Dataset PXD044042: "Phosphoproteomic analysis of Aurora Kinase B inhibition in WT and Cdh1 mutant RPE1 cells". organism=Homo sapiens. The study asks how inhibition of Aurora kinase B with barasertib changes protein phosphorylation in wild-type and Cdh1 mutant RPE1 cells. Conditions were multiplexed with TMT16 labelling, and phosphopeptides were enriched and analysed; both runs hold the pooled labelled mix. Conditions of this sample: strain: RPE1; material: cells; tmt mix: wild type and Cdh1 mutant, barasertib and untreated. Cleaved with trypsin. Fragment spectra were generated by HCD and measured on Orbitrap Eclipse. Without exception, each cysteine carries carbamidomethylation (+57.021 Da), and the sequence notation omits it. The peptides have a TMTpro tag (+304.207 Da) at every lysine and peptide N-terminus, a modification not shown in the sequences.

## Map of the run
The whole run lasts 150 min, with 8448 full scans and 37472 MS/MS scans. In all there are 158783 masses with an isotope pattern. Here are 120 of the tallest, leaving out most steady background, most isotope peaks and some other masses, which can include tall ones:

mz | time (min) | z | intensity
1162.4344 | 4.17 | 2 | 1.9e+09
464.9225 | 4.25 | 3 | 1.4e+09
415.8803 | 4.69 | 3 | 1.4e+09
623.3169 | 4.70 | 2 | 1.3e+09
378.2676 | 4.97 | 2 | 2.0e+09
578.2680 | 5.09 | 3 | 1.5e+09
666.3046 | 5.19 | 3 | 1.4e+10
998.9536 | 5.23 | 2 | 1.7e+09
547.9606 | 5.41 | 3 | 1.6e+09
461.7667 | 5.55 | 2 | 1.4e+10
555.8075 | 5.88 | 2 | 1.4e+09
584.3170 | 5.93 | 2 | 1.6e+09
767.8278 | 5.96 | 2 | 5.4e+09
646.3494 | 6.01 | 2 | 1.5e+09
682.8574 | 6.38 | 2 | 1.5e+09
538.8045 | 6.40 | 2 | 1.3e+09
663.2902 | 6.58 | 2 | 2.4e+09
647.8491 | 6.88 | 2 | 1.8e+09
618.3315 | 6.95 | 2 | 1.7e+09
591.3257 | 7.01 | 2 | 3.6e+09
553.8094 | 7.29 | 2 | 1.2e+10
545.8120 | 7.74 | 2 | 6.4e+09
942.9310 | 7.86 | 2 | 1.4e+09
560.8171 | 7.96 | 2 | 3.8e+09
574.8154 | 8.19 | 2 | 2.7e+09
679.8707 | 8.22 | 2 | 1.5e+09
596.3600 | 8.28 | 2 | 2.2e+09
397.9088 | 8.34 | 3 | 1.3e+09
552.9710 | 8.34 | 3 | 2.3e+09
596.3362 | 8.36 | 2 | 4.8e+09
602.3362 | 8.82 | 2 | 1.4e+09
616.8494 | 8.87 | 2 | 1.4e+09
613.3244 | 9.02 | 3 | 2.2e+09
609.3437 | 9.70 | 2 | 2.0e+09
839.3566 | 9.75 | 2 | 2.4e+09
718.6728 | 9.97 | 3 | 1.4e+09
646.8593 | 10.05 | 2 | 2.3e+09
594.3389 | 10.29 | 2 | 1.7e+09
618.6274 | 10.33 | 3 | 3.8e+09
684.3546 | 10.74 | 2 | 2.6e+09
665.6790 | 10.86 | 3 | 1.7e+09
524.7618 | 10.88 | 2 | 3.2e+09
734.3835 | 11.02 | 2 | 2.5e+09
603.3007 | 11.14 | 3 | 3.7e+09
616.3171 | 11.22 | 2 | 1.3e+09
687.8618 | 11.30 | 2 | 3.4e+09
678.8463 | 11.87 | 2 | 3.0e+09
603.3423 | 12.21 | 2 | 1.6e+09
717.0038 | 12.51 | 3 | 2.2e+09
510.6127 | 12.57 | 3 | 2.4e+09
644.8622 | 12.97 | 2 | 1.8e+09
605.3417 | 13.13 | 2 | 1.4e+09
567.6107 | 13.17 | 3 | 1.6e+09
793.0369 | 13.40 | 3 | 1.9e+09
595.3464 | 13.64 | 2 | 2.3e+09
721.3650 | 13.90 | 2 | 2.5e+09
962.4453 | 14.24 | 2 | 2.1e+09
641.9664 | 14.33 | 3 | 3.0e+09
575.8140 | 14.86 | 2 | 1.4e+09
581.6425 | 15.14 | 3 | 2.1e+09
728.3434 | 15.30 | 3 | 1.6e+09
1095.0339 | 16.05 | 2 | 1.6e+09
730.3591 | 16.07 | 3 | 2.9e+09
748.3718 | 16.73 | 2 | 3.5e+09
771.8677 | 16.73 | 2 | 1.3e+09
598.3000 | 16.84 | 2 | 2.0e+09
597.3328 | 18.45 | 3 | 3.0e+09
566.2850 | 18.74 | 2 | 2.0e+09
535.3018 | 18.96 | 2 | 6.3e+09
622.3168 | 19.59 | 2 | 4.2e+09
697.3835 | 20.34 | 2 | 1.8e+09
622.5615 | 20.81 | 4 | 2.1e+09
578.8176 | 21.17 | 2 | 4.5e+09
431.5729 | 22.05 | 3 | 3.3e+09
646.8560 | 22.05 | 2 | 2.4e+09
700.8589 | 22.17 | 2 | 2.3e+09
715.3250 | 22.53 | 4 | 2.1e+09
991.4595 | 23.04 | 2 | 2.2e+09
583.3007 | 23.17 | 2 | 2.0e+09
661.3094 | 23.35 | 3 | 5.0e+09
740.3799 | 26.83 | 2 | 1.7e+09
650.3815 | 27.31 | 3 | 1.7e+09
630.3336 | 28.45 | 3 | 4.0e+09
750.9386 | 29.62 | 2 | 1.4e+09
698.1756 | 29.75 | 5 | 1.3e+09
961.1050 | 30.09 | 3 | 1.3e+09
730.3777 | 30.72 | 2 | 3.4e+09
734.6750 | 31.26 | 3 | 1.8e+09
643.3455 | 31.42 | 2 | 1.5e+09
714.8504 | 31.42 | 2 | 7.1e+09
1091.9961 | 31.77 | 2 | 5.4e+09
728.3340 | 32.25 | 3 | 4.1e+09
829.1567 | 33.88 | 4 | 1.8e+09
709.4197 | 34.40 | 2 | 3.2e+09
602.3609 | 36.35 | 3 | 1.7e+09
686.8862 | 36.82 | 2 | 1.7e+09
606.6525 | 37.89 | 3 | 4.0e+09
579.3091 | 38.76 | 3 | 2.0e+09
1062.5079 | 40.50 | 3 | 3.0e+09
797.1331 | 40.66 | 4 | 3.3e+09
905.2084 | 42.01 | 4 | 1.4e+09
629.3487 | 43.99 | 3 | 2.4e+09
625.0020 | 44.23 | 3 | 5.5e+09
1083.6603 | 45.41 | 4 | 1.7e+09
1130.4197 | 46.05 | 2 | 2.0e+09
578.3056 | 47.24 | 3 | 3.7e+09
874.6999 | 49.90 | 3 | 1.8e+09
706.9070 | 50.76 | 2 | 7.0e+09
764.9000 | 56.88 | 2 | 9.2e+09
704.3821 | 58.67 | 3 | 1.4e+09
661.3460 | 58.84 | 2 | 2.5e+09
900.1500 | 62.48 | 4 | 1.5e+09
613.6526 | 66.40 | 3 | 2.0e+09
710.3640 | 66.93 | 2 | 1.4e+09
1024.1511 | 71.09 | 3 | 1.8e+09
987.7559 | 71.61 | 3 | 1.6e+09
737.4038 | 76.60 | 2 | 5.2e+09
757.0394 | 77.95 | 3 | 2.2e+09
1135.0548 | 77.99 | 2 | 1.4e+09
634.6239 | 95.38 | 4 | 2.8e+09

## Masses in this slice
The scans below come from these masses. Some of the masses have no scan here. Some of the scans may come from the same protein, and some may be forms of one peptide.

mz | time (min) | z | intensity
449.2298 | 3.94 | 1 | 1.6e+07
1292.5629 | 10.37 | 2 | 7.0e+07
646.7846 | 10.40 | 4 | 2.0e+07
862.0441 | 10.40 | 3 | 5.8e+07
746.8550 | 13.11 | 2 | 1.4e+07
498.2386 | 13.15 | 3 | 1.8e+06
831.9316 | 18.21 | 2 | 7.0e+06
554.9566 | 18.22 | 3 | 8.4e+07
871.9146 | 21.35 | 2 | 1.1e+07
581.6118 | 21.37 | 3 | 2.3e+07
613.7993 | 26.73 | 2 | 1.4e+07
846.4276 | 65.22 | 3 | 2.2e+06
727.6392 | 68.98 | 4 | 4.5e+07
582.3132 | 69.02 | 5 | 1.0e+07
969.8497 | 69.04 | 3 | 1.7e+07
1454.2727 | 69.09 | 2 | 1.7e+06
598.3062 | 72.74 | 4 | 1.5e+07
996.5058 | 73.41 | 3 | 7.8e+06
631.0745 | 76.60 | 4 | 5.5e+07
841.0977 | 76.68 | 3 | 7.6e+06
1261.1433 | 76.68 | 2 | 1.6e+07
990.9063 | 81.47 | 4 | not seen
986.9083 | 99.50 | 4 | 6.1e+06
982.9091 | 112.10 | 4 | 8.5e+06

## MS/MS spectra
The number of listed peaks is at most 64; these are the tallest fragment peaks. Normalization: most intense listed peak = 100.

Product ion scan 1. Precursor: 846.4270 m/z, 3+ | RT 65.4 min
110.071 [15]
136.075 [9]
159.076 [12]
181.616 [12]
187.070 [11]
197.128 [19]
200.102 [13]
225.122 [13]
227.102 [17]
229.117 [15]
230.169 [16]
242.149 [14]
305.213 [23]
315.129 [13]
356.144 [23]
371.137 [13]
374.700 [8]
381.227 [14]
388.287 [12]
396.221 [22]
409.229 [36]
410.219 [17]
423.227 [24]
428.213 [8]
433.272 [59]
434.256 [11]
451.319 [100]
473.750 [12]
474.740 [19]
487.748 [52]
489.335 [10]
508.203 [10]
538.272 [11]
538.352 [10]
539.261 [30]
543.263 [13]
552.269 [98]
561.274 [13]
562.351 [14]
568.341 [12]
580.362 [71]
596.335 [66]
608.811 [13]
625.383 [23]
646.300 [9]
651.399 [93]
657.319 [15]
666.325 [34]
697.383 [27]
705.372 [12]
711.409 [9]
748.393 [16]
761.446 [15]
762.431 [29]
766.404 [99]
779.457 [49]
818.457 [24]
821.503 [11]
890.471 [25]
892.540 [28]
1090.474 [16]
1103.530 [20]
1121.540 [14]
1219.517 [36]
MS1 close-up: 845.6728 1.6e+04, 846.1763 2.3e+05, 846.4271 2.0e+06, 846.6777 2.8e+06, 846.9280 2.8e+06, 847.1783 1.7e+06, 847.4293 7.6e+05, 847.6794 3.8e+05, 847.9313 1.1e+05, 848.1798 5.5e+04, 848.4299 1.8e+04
Likeliest peptide: EVDGLLTSEPM[+15.9949]GS[+79.9663]PVSSK
Match confidence: 35%
Could also be: EVDGLLT[+79.9663]SEPM[+15.9949]GSPVSSK, probability 30%; EVDGLLTS[+79.9663]EPM[+15.9949]GSPVSSK, probability 25%
The fragments leave the site open.
Protein: Ataxin-2-like protein (ATXN2L, Q8WWM7)
Fragment annotation, assuming the first:
* 305.213 = whole tag
* 434.256 = b1
* 451.319 = y1
* 538.352 = y2
* 625.383 = y3
* 705.372 = b4
* 818.457 = b5
* 821.503 = y5

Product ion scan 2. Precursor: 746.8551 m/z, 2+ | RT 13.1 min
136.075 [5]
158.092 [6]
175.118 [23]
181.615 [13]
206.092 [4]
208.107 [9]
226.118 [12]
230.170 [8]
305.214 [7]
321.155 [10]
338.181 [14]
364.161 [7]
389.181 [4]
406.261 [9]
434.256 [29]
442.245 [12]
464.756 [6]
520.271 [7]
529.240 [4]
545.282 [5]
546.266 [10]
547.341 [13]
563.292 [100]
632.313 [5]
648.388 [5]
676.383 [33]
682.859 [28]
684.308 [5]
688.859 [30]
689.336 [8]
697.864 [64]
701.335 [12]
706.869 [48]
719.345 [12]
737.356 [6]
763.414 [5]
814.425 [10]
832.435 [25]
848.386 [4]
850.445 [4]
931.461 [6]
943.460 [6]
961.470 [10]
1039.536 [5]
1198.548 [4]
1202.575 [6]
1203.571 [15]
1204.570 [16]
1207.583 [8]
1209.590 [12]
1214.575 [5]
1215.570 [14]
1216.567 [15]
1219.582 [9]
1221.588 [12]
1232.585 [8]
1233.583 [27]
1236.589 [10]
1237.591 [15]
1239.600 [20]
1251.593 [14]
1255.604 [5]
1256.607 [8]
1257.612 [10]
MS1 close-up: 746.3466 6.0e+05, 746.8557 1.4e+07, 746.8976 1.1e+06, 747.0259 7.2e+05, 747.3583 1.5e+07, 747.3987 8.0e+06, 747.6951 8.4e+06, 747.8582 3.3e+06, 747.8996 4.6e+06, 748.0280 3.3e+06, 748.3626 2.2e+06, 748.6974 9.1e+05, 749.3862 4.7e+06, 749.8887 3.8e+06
Likeliest peptide: EIESS[+79.9663]PQYR
Match confidence: 99%
Protein: Ataxin-2-like protein (ATXN2L, Q8WWM7)
Fragment annotation:
* 136.075 = Imm-Y
* 158.092 = y1-NH3
* 175.118 = y1
* 226.118 = PQ internal
* 305.214 = whole tag
* 321.155 = y2-NH3
* 338.181 = y2
* 389.181 = PQY internal
* 406.261 = a1
* 434.256 = b1
* 545.282 = y4-H2O
* 546.266 = y4-NH3
* 547.341 = b2
* 563.292 = y4
* 632.313 = y5-H3PO4
* 648.388 = a3
* 676.383 = b3
* 697.864 = precursor-H3PO4++
* 719.345 = y6-H3PO4
* 763.414 = b4
* 832.435 = b5-H3PO4
* 848.386 = y7-H3PO4
* 961.470 = y8-H3PO4

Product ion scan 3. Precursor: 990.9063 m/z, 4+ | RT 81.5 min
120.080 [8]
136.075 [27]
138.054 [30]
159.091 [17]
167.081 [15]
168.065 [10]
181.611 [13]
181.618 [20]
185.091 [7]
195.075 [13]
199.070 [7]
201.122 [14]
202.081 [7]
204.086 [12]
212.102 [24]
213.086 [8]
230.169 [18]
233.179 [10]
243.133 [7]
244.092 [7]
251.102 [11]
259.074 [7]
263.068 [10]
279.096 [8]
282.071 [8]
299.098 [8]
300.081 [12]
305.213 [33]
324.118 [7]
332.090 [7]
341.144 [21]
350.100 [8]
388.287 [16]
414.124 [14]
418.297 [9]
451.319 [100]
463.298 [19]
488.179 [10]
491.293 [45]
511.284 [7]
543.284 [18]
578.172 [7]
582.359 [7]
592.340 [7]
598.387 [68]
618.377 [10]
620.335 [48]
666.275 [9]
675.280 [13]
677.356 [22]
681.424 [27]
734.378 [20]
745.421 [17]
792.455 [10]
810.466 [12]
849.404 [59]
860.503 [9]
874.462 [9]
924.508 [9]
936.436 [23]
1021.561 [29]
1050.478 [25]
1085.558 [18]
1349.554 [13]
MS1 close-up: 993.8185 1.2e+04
Likeliest peptide: WEGGDSNS[+79.9663]DDYDLESDM[+15.9949]SNGWDPNEM[+15.9949]FK
Match confidence: 85%
Protein: Ataxin-2-like protein (ATXN2L, Q8WWM7)
Fragment annotation:
* 120.080 = Imm-F
* 136.075 = Imm-Y
* 159.091 = Imm-W
* 185.091 = DP-CO internal
* 202.081 = SN internal
* 212.102 = PN internal
* 213.086 = DP internal
* 243.133 = LE internal
* 244.092 = NE internal
* 251.102 = DY-CO internal
* 263.068 = DM[+15.9949] internal
* 279.096 = DY internal
* 305.213 = whole tag
* 332.090 = SDM[+15.9949]-H2O internal
* 341.144 = PNE internal
* 350.100 = SDM[+15.9949] internal
* 451.319 = y1
* 463.298 = a1
* 488.179 = PNEM[+15.9949] internal
* 491.293 = b1
* 511.284 = y6-CH4SO++
* 543.284 = y6++
* 592.340 = a2
* 598.387 = y2
* 620.335 = b2
* 677.356 = b3
* 681.424 = y3-CH4SO
* 734.378 = b4
* 745.421 = y3
* 810.466 = y4-CH4SO
* 849.404 = b5
* 874.462 = y4
* 924.508 = y5-CH4SO
* 936.436 = b6
* 1021.561 = y6-CH4SO
* 1050.478 = b7
* 1085.558 = y6
* 1349.554 = b10-H3PO4

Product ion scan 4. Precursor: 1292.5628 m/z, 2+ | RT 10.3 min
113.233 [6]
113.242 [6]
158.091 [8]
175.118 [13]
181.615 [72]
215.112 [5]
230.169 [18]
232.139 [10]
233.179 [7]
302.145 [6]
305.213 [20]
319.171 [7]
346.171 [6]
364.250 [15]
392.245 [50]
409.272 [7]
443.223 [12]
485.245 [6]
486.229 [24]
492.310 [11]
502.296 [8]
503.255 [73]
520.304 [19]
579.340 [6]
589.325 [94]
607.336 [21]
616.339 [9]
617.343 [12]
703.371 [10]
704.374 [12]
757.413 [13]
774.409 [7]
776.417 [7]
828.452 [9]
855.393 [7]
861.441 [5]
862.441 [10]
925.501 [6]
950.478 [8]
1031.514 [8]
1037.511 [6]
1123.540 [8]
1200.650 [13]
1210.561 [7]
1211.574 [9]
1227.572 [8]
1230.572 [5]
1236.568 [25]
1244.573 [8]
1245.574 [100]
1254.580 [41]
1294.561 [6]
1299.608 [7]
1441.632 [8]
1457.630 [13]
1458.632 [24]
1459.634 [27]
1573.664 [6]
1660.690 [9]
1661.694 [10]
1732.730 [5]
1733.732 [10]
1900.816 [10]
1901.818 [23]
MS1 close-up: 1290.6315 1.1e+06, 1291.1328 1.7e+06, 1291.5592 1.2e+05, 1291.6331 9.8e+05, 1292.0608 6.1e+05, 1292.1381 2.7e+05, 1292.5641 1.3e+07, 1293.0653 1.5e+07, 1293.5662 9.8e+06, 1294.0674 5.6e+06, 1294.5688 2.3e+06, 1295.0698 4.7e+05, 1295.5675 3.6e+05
Likeliest peptide: SQS[+79.9663]PAASDCSSSSSSASLPSSGR
Match confidence: 98%
Protein: BAG family molecular chaperone regulator 3 (BAG3, O95817)
Fragment annotation:
* 158.091 = y1-NH3
* 175.118 = y1
* 215.112 = y2-NH3
* 232.139 = y2
* 302.145 = y3-NH3
* 305.213 = whole tag
* 319.171 = y3
* 364.250 = a1
* 392.245 = b1
* 485.245 = y5-H2O
* 486.229 = y5-NH3
* 492.310 = a2
* 502.296 = b2-H2O
* 503.255 = y5
* 520.304 = b2
* 589.325 = b3-H3PO4
* 616.339 = y6
* 703.371 = y7
* 757.413 = b5-H3PO4
* 774.409 = y8
* 828.452 = b6-H3PO4
* 855.393 = b5
* 861.441 = y9

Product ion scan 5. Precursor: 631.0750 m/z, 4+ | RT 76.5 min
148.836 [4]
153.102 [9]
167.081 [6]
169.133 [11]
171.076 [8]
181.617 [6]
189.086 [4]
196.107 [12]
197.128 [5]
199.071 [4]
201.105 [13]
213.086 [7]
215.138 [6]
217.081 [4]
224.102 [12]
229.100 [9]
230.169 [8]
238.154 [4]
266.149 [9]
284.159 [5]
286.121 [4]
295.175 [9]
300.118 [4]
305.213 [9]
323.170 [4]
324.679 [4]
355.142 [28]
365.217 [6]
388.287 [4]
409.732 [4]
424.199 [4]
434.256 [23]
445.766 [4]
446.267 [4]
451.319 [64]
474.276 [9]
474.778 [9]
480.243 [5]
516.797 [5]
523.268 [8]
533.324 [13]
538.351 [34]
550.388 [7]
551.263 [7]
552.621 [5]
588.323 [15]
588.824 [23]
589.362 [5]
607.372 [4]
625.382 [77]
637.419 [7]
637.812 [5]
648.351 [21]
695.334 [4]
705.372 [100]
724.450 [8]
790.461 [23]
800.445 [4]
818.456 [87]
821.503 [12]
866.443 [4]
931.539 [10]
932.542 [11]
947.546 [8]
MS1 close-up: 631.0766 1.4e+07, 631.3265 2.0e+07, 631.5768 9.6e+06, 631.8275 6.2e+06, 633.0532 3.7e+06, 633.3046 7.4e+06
Likeliest peptide: EVDGLLTSEPMGS[+79.9663]PVSSK
Match confidence: 99%
Protein: Ataxin-2-like protein (ATXN2L, Q8WWM7)
Fragment annotation:
* 169.133 = PV-CO internal
* 171.076 = TS-H2O internal
* 189.086 = TS internal
* 197.128 = PV internal
* 199.071 = SE-H2O internal
* 201.105 = PM-CO internal
* 215.138 = LT internal
* 217.081 = SE internal
* 229.100 = PM internal
* 266.149 = PVS-H2O internal
* 284.159 = PVS internal
* 286.121 = PMG internal
* 305.213 = whole tag
* 434.256 = b1
* 445.766 = y6-H3PO4++
* 446.267 = y6-H3PO4++ isotope
* 451.319 = y1
* 474.276 = y7-H3PO4++
* 474.778 = y7-H3PO4++ isotope
* 523.268 = y7++
* 533.324 = b2
* 538.351 = y2
* 588.323 = y9-H3PO4++
* 607.372 = y3-H2O
* 625.382 = y3
* 648.351 = b3
* 705.372 = b4
* 724.450 = y4
* 790.461 = a5
* 800.445 = b5-H2O
* 818.456 = b5
* 821.503 = y5
* 931.539 = b6
* 932.542 = b6 isotope
* 947.546 = y7-H3PO4

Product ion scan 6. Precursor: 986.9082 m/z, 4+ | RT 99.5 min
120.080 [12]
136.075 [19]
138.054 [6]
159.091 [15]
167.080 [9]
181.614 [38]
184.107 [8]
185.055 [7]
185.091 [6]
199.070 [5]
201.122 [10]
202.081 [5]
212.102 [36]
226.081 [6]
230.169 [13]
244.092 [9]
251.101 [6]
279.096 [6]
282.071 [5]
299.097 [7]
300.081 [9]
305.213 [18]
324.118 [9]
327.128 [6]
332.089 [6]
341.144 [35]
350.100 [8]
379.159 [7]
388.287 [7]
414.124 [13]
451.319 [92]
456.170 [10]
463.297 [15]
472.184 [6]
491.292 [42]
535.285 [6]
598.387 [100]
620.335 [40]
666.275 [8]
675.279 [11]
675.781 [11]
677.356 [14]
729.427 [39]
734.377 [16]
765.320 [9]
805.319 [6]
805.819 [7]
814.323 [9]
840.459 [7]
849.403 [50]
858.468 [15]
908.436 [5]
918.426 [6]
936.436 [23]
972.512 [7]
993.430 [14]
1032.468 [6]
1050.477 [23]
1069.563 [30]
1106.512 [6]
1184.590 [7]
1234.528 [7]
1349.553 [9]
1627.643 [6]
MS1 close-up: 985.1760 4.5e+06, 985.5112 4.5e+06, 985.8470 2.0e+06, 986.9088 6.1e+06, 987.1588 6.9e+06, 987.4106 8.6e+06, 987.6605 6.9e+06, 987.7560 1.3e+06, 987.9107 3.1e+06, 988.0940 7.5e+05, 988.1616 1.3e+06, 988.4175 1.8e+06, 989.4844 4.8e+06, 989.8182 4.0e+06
Relative to scan 3, this peptide measures about 15.99 Da lighter. Shared peaks include that scan's b2, b3, b4, b5, b6, b7, y1 and y2. Moved by the same mass, divided by the ion's charge: scan 3's y3 to 729.427, y4 to 858.468, y6 to 1069.563, y6++ to 535.285.
Likeliest peptide: WEGGDSNS[+79.9663]DDYDLESDM[+15.9949]SNGWDPNEMFK
Match confidence: 98%
Protein: Ataxin-2-like protein (ATXN2L, Q8WWM7)
Fragment annotation:
* 120.080 = Imm-F
* 136.075 = Imm-Y
* 159.091 = Imm-W
* 184.107 = PN-CO internal
* 202.081 = SN internal
* 212.102 = PN internal
* 226.081 = NE-H2O internal
* 244.092 = NE internal
* 251.101 = DY-CO internal
* 279.096 = DY internal
* 305.213 = whole tag
* 327.128 = DPN internal
* 332.089 = SDM[+15.9949]-H2O internal
* 341.144 = PNE internal
* 350.100 = SDM[+15.9949] internal
* 451.319 = y1
* 456.170 = DPNE internal
* 463.297 = a1
* 472.184 = PNEM internal
* 491.292 = b1
* 535.285 = y6++
* 598.387 = y2
* 620.335 = b2
* 677.356 = b3
* 729.427 = y3
* 734.377 = b4
* 840.459 = y4-H2O
* 849.403 = b5
* 858.468 = y4
* 908.436 = a6
* 918.426 = b6-H2O
* 936.436 = b6
* 972.512 = y5
* 1032.468 = b7-H2O
* 1050.477 = b7
* 1069.563 = y6
* 1184.590 = y7
* 1234.528 = b9-H3PO4
* 1349.553 = b10-H3PO4
* 1627.643 = b12-H3PO4

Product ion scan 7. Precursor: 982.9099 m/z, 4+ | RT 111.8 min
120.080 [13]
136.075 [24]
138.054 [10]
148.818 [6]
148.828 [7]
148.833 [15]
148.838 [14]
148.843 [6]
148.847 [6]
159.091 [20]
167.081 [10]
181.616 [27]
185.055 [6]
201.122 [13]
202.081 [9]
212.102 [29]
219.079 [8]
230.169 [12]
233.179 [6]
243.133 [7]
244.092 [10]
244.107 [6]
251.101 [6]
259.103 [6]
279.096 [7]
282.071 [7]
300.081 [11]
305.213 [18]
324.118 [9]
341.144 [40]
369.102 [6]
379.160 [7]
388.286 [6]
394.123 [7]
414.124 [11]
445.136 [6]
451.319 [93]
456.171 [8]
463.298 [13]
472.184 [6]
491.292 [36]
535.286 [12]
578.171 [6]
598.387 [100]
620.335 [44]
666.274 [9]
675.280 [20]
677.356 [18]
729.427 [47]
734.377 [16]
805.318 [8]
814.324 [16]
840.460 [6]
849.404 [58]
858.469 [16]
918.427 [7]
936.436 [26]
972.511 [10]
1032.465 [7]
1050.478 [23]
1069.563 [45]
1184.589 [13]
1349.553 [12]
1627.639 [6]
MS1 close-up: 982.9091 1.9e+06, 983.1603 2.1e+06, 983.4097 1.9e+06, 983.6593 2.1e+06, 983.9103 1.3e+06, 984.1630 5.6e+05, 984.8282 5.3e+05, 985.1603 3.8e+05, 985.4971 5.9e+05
Compared with scan 6, the neutral mass is about 15.99 Da lighter. Shared peaks include that scan's y1, y2, y3, y4, y5, y6, y6++ and y7.
Likeliest peptide: WEGGDSNS[+79.9663]DDYDLESDMSNGWDPNEMFK
Match confidence: 98%
Protein: Ataxin-2-like protein (ATXN2L, Q8WWM7)
Fragment annotation:
* 120.080 = Imm-F
* 136.075 = Imm-Y
* 159.091 = Imm-W
* 202.081 = SN internal
* 212.102 = PN internal
* 219.079 = MS internal
* 243.133 = LE internal
* 244.092 = NE internal
* 244.107 = GW internal
* 251.101 = DY-CO internal
* 259.103 = SNG internal
* 279.096 = DY internal
* 305.213 = whole tag
* 341.144 = PNE internal
* 394.123 = DDY internal
* 451.319 = y1
* 456.171 = DPNE internal
* 463.298 = a1
* 472.184 = PNEM internal
* 491.292 = b1
* 535.286 = y6++
* 598.387 = y2
* 620.335 = b2
* 677.356 = b3
* 729.427 = y3
* 734.377 = b4
* 840.460 = y4-H2O
* 849.404 = b5
* 858.469 = y4
* 918.427 = b6-H2O
* 936.436 = b6
* 972.511 = y5
* 1032.465 = b7-H2O
* 1050.478 = b7
* 1069.563 = y6
* 1184.589 = y7
* 1349.553 = b10-H3PO4
* 1627.639 = b12-H3PO4

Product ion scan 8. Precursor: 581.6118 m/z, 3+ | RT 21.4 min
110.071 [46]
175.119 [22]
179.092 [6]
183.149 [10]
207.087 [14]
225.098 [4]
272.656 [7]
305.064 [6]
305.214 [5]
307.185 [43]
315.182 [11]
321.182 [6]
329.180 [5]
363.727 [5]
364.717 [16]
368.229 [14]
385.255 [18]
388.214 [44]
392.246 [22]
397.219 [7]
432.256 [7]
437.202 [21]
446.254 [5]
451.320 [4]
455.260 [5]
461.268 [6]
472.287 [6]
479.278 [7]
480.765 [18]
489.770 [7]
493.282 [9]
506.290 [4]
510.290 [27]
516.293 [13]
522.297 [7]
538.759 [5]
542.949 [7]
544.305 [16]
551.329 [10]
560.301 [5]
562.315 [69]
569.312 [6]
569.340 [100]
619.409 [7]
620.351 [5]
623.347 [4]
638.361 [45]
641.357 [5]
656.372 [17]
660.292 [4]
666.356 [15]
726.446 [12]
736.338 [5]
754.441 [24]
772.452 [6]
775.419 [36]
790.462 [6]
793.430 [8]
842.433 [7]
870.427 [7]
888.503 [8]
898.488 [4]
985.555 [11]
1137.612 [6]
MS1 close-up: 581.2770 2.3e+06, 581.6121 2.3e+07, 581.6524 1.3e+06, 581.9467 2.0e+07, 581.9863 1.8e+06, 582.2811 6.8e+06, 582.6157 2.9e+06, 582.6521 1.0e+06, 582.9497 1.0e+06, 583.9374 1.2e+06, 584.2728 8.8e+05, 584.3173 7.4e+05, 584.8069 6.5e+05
Likeliest peptide: SST[+79.9663]PLHS[+79.9663]PSPIR
Match confidence: 95%
Protein: BAG family molecular chaperone regulator 3 (BAG3, O95817)
Fragment annotation:
* 110.071 = Imm-H
* 175.119 = y1
* 305.064 = HS[+79.9663] internal
* 305.214 = whole tag
* 368.229 = y3-NH3
* 385.255 = y3
* 388.214 = y7-H3PO4++
* 392.246 = b1
* 437.202 = y7++
* 455.260 = y4-NH3
* 461.268 = b2-H2O
* 472.287 = y4
* 479.278 = b2
* 493.282 = y9-H3PO4++
* 538.759 = b7-H3PO4++
* 551.329 = y5-H2O
* 562.315 = b3-H3PO4
* 569.340 = y5
* 638.361 = y6-H3PO4
* 660.292 = b3
* 736.338 = y6
* 772.452 = b5-H3PO4
* 775.419 = y7-H3PO4
* 842.433 = a5
* 870.427 = b5
* 888.503 = y8-H3PO4
* 985.555 = y9-H3PO4

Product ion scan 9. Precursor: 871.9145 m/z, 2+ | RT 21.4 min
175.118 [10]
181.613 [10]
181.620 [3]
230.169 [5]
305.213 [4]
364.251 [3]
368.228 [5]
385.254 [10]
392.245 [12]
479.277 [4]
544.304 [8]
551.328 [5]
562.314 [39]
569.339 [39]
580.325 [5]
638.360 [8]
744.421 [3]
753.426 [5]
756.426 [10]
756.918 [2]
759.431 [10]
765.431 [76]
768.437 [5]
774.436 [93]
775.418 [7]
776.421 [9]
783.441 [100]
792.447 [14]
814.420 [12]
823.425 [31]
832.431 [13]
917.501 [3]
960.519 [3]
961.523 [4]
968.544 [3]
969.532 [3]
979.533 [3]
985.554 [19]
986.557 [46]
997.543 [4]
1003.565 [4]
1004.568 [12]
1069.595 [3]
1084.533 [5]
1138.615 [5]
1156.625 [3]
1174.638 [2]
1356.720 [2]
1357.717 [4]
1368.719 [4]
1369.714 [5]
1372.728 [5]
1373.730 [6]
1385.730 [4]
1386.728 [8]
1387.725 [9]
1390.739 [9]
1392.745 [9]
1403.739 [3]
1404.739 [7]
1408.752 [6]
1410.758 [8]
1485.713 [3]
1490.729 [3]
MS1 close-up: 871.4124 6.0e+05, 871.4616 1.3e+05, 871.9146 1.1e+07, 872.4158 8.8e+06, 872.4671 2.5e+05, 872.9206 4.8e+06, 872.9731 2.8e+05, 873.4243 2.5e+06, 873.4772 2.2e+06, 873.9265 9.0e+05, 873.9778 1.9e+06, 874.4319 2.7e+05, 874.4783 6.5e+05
The same neutral mass as scan 8, in a different charge state and at about the same time. Recurring here: scan 8's b1, b2, y1, y3 and y5.
Likeliest peptide: SST[+79.9663]PLHS[+79.9663]PSPIR
Match confidence: 95%
Protein: BAG family molecular chaperone regulator 3 (BAG3, O95817)
Fragment annotation:
* 175.118 = y1
* 305.213 = whole tag
* 364.251 = a1
* 368.228 = y3-NH3
* 385.254 = y3
* 392.245 = b1
* 479.277 = b2
* 551.328 = y5-H2O
* 562.314 = b3-H3PO4
* 569.339 = y5
* 638.360 = y6-H3PO4
* 775.418 = y7-H3PO4
* 985.554 = y9-H3PO4

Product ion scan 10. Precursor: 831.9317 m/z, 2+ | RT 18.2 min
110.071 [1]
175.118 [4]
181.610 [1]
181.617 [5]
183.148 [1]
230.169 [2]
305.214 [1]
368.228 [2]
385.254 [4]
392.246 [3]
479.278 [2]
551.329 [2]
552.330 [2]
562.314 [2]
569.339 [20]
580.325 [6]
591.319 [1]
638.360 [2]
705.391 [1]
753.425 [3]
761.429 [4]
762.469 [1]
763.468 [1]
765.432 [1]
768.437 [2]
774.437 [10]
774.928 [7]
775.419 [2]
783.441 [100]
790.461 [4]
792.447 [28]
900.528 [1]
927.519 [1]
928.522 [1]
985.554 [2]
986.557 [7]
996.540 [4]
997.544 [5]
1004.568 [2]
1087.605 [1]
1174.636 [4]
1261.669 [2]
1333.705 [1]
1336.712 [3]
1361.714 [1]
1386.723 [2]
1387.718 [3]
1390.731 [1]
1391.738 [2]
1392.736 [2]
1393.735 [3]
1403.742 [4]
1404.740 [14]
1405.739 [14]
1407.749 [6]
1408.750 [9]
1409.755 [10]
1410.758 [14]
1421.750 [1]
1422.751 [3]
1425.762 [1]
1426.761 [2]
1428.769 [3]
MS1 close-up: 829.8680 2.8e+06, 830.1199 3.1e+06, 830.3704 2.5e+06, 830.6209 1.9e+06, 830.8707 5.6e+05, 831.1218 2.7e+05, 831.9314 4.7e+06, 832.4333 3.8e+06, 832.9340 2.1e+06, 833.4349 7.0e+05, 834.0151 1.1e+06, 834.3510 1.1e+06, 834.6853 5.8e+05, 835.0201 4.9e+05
Relative to scan 8, this peptide measures about 79.96 Da lighter. Recurring here: that scan's b1, b2, y1, y3 and y5. Shifted by that mass: scan 8's b3 to 580.325, b5 to 790.461.
Likeliest peptide: SSTPLHS[+79.9663]PSPIR
Match confidence: 98%
Protein: BAG family molecular chaperone regulator 3 (BAG3, O95817)
Fragment annotation:
* 110.071 = Imm-H
* 175.118 = y1
* 305.214 = whole tag
* 368.228 = y3-NH3
* 385.254 = y3
* 392.246 = b1
* 479.278 = b2
* 551.329 = y5-H2O
* 552.330 = a3
* 562.314 = b3-H2O
* 569.339 = y5
* 580.325 = b3
* 638.360 = y6-H3PO4
* 762.469 = a5
* 775.419 = y7-H3PO4
* 790.461 = b5
* 927.519 = b6
* 985.554 = y9-H3PO4
* 996.540 = b7-H3PO4

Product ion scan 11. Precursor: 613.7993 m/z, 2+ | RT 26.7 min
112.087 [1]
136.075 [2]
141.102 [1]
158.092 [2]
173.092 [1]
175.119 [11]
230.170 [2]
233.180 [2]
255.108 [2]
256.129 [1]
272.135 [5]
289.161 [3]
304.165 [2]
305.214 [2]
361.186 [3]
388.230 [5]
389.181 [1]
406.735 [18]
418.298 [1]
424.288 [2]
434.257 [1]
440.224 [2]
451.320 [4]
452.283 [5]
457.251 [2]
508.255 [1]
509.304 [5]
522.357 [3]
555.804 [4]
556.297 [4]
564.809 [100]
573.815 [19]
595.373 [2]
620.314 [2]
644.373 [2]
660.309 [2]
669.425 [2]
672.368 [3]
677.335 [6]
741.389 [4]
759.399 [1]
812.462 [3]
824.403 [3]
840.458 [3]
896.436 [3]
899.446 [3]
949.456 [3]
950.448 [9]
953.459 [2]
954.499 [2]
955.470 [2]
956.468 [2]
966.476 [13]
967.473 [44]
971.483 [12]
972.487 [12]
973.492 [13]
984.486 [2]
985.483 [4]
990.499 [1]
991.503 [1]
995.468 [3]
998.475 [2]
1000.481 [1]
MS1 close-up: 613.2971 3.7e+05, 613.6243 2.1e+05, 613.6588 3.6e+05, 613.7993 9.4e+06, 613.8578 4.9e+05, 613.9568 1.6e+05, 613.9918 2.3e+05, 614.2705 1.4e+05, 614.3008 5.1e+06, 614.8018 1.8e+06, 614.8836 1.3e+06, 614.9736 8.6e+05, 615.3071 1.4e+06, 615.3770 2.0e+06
Likeliest peptide: FGYS[+79.9663]VNR
Match confidence: 99%
Protein: Nucleolar protein 16 (NOP16, Q9Y3C1)
Fragment annotation:
* 112.087 = Imm-R-NH3
* 136.075 = Imm-Y
* 158.092 = y1-NH3
* 175.119 = y1
* 272.135 = y2-NH3
* 289.161 = y2
* 305.214 = whole tag
* 388.230 = y3
* 424.288 = a1
* 452.283 = b1
* 457.251 = y4-H3PO4
* 509.304 = b2
* 564.809 = precursor-H3PO4++
* 620.314 = y5-H3PO4
* 644.373 = a3
* 672.368 = b3
* 677.335 = y6-H3PO4
* 741.389 = b4-H3PO4
* 840.458 = b5-H3PO4
* 954.499 = b6-H3PO4

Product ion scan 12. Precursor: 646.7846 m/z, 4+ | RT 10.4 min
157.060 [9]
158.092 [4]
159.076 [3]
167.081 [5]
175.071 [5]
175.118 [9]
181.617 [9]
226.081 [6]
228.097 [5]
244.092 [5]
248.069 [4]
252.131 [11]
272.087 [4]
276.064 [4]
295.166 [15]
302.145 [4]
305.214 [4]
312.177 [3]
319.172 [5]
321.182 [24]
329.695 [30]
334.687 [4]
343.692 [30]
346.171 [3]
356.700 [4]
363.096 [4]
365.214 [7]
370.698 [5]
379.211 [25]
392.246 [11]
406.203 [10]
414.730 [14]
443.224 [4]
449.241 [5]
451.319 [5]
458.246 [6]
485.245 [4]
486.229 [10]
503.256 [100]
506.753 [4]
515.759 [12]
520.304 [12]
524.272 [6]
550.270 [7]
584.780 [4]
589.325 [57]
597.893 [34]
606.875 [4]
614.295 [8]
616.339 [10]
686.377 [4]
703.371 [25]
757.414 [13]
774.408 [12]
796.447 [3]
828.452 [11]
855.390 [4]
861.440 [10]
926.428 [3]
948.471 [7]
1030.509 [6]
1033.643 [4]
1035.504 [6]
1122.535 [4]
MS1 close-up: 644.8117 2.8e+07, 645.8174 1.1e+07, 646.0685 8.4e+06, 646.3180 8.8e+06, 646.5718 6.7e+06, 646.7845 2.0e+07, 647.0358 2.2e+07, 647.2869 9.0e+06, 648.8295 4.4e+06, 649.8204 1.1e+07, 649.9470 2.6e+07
Same neutral mass as scan 4, in a different charge state and at about the same time. The peaks in common include that scan's b5, y1, y3, y5, y6, y7, y8 and y9.
Likeliest peptide: SQS[+79.9663]PAASDCSSSSSSASLPSSGR
Match confidence: 99%
Protein: BAG family molecular chaperone regulator 3 (BAG3, O95817)
Fragment annotation:
* 157.060 = SS-H2O internal
* 158.092 = y1-NH3
* 159.076 = AS internal
* 175.071 = SS internal
* 175.118 = y1
* 248.069 = CS internal
* 252.131 = y5++
* 276.064 = DC internal
* 302.145 = y3-NH3
* 305.214 = whole tag
* 319.172 = y3
* 363.096 = SDC internal
* 392.246 = b1
* 406.203 = y4
* 485.245 = y5-H2O
* 486.229 = y5-NH3
* 503.256 = y5
* 520.304 = b2
* 589.325 = b3-H3PO4
* 616.339 = y6
* 686.377 = b4-H3PO4
* 703.371 = y7
* 757.414 = b5-H3PO4
* 774.408 = y8
* 828.452 = b6-H3PO4
* 855.390 = b5
* 861.440 = y9
* 926.428 = b6
* 948.471 = y10
* 1030.509 = b8-H3PO4
* 1035.504 = y11
* 1122.535 = y12

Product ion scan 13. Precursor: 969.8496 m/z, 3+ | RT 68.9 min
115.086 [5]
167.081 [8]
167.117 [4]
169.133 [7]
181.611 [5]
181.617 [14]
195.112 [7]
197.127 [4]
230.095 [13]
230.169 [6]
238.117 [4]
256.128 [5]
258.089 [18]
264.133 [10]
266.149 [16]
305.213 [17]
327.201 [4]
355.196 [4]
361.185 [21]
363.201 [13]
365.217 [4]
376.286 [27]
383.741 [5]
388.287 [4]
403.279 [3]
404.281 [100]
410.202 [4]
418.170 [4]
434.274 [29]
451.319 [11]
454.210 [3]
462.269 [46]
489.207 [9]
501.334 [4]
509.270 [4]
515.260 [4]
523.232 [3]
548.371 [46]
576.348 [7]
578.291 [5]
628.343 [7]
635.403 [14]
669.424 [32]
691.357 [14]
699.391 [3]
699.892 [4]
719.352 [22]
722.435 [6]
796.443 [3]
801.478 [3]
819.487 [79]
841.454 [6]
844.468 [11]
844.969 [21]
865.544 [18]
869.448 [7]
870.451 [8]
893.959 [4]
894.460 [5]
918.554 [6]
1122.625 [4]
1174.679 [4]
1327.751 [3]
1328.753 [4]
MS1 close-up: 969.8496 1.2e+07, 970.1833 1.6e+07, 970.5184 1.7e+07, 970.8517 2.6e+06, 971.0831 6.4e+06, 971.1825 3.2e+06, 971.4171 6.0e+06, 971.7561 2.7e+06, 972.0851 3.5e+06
Likeliest peptide: VPPAPVPCPPPS[+79.9663]PGPSAVPSSPK
Match confidence: 95%
Could also be: VPPAPVPCPPPSPGPS[+79.9663]AVPSSPK, probability 5%
The fragments leave the site open.
Protein: BAG family molecular chaperone regulator 3 (BAG3, O95817)
Fragment annotation, assuming the first:
* 167.117 = PP-CO internal
* 169.133 = PV-CO internal
* 195.112 = PP internal
* 197.127 = PV internal
* 230.095 = PC-CO internal
* 238.117 = PSA-H2O internal
* 256.128 = PSA internal
* 258.089 = PC internal
* 266.149 = PPA internal
* 305.213 = whole tag
* 355.196 = PSAV internal
* 363.201 = PPAP internal
* 365.217 = PAPV internal
* 376.286 = a1
* 404.281 = b1
* 410.202 = PGPSA internal
* 451.319 = y1
* 454.210 = PVPC internal
* 462.269 = PPAPV internal
* 501.334 = b2
* 509.270 = PGPSAV internal
* 548.371 = y2
* 635.403 = y3
* 669.424 = b4
* 722.435 = y4
* 801.478 = y5-H2O
* 819.487 = y5
* 844.468 = y15-H3PO4++
* 844.969 = y15-H3PO4++ isotope
* 865.544 = b6
* 918.554 = y6
* 1122.625 = b8
* 1327.751 = y11
* 1328.753 = y11 isotope

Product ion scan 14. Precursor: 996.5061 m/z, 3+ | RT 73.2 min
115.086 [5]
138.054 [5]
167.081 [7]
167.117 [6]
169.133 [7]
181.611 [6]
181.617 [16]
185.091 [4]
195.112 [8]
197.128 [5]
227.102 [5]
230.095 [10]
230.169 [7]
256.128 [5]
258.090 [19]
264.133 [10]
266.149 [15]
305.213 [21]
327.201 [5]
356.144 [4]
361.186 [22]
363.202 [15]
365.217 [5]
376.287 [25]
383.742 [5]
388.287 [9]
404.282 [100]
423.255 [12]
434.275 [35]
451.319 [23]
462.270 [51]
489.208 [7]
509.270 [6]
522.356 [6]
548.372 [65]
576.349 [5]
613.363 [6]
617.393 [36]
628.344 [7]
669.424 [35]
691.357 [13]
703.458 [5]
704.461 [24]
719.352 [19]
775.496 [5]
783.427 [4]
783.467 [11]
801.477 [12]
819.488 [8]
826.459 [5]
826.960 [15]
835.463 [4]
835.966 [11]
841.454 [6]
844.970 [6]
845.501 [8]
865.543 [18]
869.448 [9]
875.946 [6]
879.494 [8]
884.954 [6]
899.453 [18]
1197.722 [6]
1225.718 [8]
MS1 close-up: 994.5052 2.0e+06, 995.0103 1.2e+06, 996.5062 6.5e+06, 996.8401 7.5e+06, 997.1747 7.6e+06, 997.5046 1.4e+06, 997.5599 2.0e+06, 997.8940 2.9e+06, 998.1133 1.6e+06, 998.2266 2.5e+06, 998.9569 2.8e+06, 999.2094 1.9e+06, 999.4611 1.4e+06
Relative to scan 13, the neutral mass is about 79.97 Da heavier. Recurring here: that scan's b1, b4, b6, y1 and y2. Moved by the same mass: that scan's y5 to 899.453.
Likeliest peptide: VPPAPVPCPPPS[+79.9663]PGPSAVPSS[+79.9663]PK
Match confidence: 50%
Could also be: VPPAPVPCPPPSPGPS[+79.9663]AVPSS[+79.9663]PK, probability 40%
The fragments leave the site open.
Protein: BAG family molecular chaperone regulator 3 (BAG3, O95817)
Fragment annotation, assuming the first:
* 256.128 = PSA internal
* 266.149 = PPA internal
* 305.213 = whole tag
* 363.202 = PPAP internal
* 365.217 = PAPV internal
* 376.287 = a1
* 404.282 = b1
* 451.319 = y1
* 462.270 = PPAPV internal
* 509.270 = PGPSAV internal
* 548.372 = y2
* 617.393 = y3-H3PO4
* 669.424 = b4
* 801.477 = y5-H3PO4
* 865.543 = b6
* 899.453 = y5

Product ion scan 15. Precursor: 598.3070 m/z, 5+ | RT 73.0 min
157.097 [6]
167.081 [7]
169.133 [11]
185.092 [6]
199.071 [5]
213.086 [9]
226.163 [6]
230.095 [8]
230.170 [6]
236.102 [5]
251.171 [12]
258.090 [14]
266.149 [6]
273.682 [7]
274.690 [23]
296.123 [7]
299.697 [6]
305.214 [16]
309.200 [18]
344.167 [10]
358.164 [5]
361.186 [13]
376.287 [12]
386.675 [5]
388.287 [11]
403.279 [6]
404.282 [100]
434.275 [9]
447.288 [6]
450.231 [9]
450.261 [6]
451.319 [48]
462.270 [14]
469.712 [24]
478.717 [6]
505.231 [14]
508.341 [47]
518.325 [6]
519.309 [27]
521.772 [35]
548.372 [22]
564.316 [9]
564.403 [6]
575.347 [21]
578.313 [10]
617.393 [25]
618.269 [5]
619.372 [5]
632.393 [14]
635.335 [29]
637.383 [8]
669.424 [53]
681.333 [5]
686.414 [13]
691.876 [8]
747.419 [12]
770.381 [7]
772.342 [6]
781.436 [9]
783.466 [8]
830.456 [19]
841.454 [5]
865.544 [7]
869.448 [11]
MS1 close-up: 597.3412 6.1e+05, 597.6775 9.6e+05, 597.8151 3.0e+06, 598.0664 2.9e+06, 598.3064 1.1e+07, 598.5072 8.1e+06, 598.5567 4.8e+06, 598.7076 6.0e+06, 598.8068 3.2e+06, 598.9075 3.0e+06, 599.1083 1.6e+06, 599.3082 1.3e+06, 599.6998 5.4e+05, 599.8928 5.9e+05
Relative to scan 13, this peptide measures about 79.97 Da heavier. Shared peaks include scan 13's b1, b4, b6, y1 and y2.
Likeliest peptide: VPPAPVPCPPPS[+79.9663]PGPSAVPSS[+79.9663]PK
Match confidence: 55%
Could also be: VPPAPVPCPPPSPGPS[+79.9663]AVPSS[+79.9663]PK, probability 25%; VPPAPVPCPPPSPGPSAVPS[+79.9663]S[+79.9663]PK, probability 10%
The fragments leave the site open.
Protein: BAG family molecular chaperone regulator 3 (BAG3, O95817)
Fragment annotation, assuming the first:
* 226.163 = y1++
* 266.149 = PPA internal
* 274.690 = y2++
* 305.214 = whole tag
* 309.200 = y3-H3PO4++
* 376.287 = a1
* 404.282 = b1
* 450.231 = y5++
* 451.319 = y1
* 462.270 = PPAPV internal
* 548.372 = y2
* 617.393 = y3-H3PO4
* 669.424 = b4
* 865.544 = b6

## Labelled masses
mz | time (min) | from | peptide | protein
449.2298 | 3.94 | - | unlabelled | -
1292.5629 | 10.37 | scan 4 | SQS[+79.9663]PAASDCSSSSSSASLPSSGR | BAG3
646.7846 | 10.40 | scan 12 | SQS[+79.9663]PAASDCSSSSSSASLPSSGR | BAG3
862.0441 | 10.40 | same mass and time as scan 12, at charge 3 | SQS[+79.9663]PAASDCSSSSSSASLPSSGR | BAG3
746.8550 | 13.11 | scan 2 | EIESS[+79.9663]PQYR | ATXN2L
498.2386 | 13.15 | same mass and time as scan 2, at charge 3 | EIESS[+79.9663]PQYR | ATXN2L
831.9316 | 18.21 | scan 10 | SSTPLHS[+79.9663]PSPIR | BAG3
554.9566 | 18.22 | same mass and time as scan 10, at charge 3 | SSTPLHS[+79.9663]PSPIR | BAG3
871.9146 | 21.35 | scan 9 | SST[+79.9663]PLHS[+79.9663]PSPIR | BAG3
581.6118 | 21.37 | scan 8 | SST[+79.9663]PLHS[+79.9663]PSPIR | BAG3
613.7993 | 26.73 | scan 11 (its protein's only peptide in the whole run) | FGYS[+79.9663]VNR | NOP16 (rests on one peptide)
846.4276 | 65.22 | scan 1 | EVDGLLTSEPM[+15.9949]GS[+79.9663]PVSSK (site uncertain) | ATXN2L
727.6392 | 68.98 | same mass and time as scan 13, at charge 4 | VPPAPVPCPPPS[+79.9663]PGPSAVPSSPK (site uncertain) | BAG3
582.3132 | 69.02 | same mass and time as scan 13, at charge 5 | VPPAPVPCPPPS[+79.9663]PGPSAVPSSPK (site uncertain) | BAG3
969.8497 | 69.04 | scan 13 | VPPAPVPCPPPS[+79.9663]PGPSAVPSSPK (site uncertain) | BAG3
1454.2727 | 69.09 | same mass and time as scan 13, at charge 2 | VPPAPVPCPPPS[+79.9663]PGPSAVPSSPK (site uncertain) | BAG3
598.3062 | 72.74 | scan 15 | VPPAPVPCPPPS[+79.9663]PGPSAVPSS[+79.9663]PK (site uncertain) | BAG3
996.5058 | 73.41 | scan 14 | VPPAPVPCPPPS[+79.9663]PGPSAVPSS[+79.9663]PK (site uncertain) | BAG3
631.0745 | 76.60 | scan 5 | EVDGLLTSEPMGS[+79.9663]PVSSK | ATXN2L
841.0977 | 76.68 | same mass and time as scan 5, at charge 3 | EVDGLLTSEPMGS[+79.9663]PVSSK | ATXN2L
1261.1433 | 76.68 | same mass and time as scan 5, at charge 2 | EVDGLLTSEPMGS[+79.9663]PVSSK | ATXN2L
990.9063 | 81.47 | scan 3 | WEGGDSNS[+79.9663]DDYDLESDM[+15.9949]SNGWDPNEM[+15.9949]FK | ATXN2L
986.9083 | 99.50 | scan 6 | WEGGDSNS[+79.9663]DDYDLESDM[+15.9949]SNGWDPNEMFK | ATXN2L
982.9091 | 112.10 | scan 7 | WEGGDSNS[+79.9663]DDYDLESDMSNGWDPNEMFK | ATXN2L

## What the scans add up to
- Scans 1, 2, 3, 5, 6 and 7: 3 peptides of Ataxin-2-like protein (ATXN2L, Q8WWM7). These scans cover residues 231-258, 302-310 and 582-599 of its 1075 residues.
- Scans 4, 8, 9, 10, 12, 13, 14 and 15: 3 peptides of BAG family molecular chaperone regulator 3 (BAG3, O95817). These scans cover residues 171-193, 283-294 and 366-388 of its 575 residues.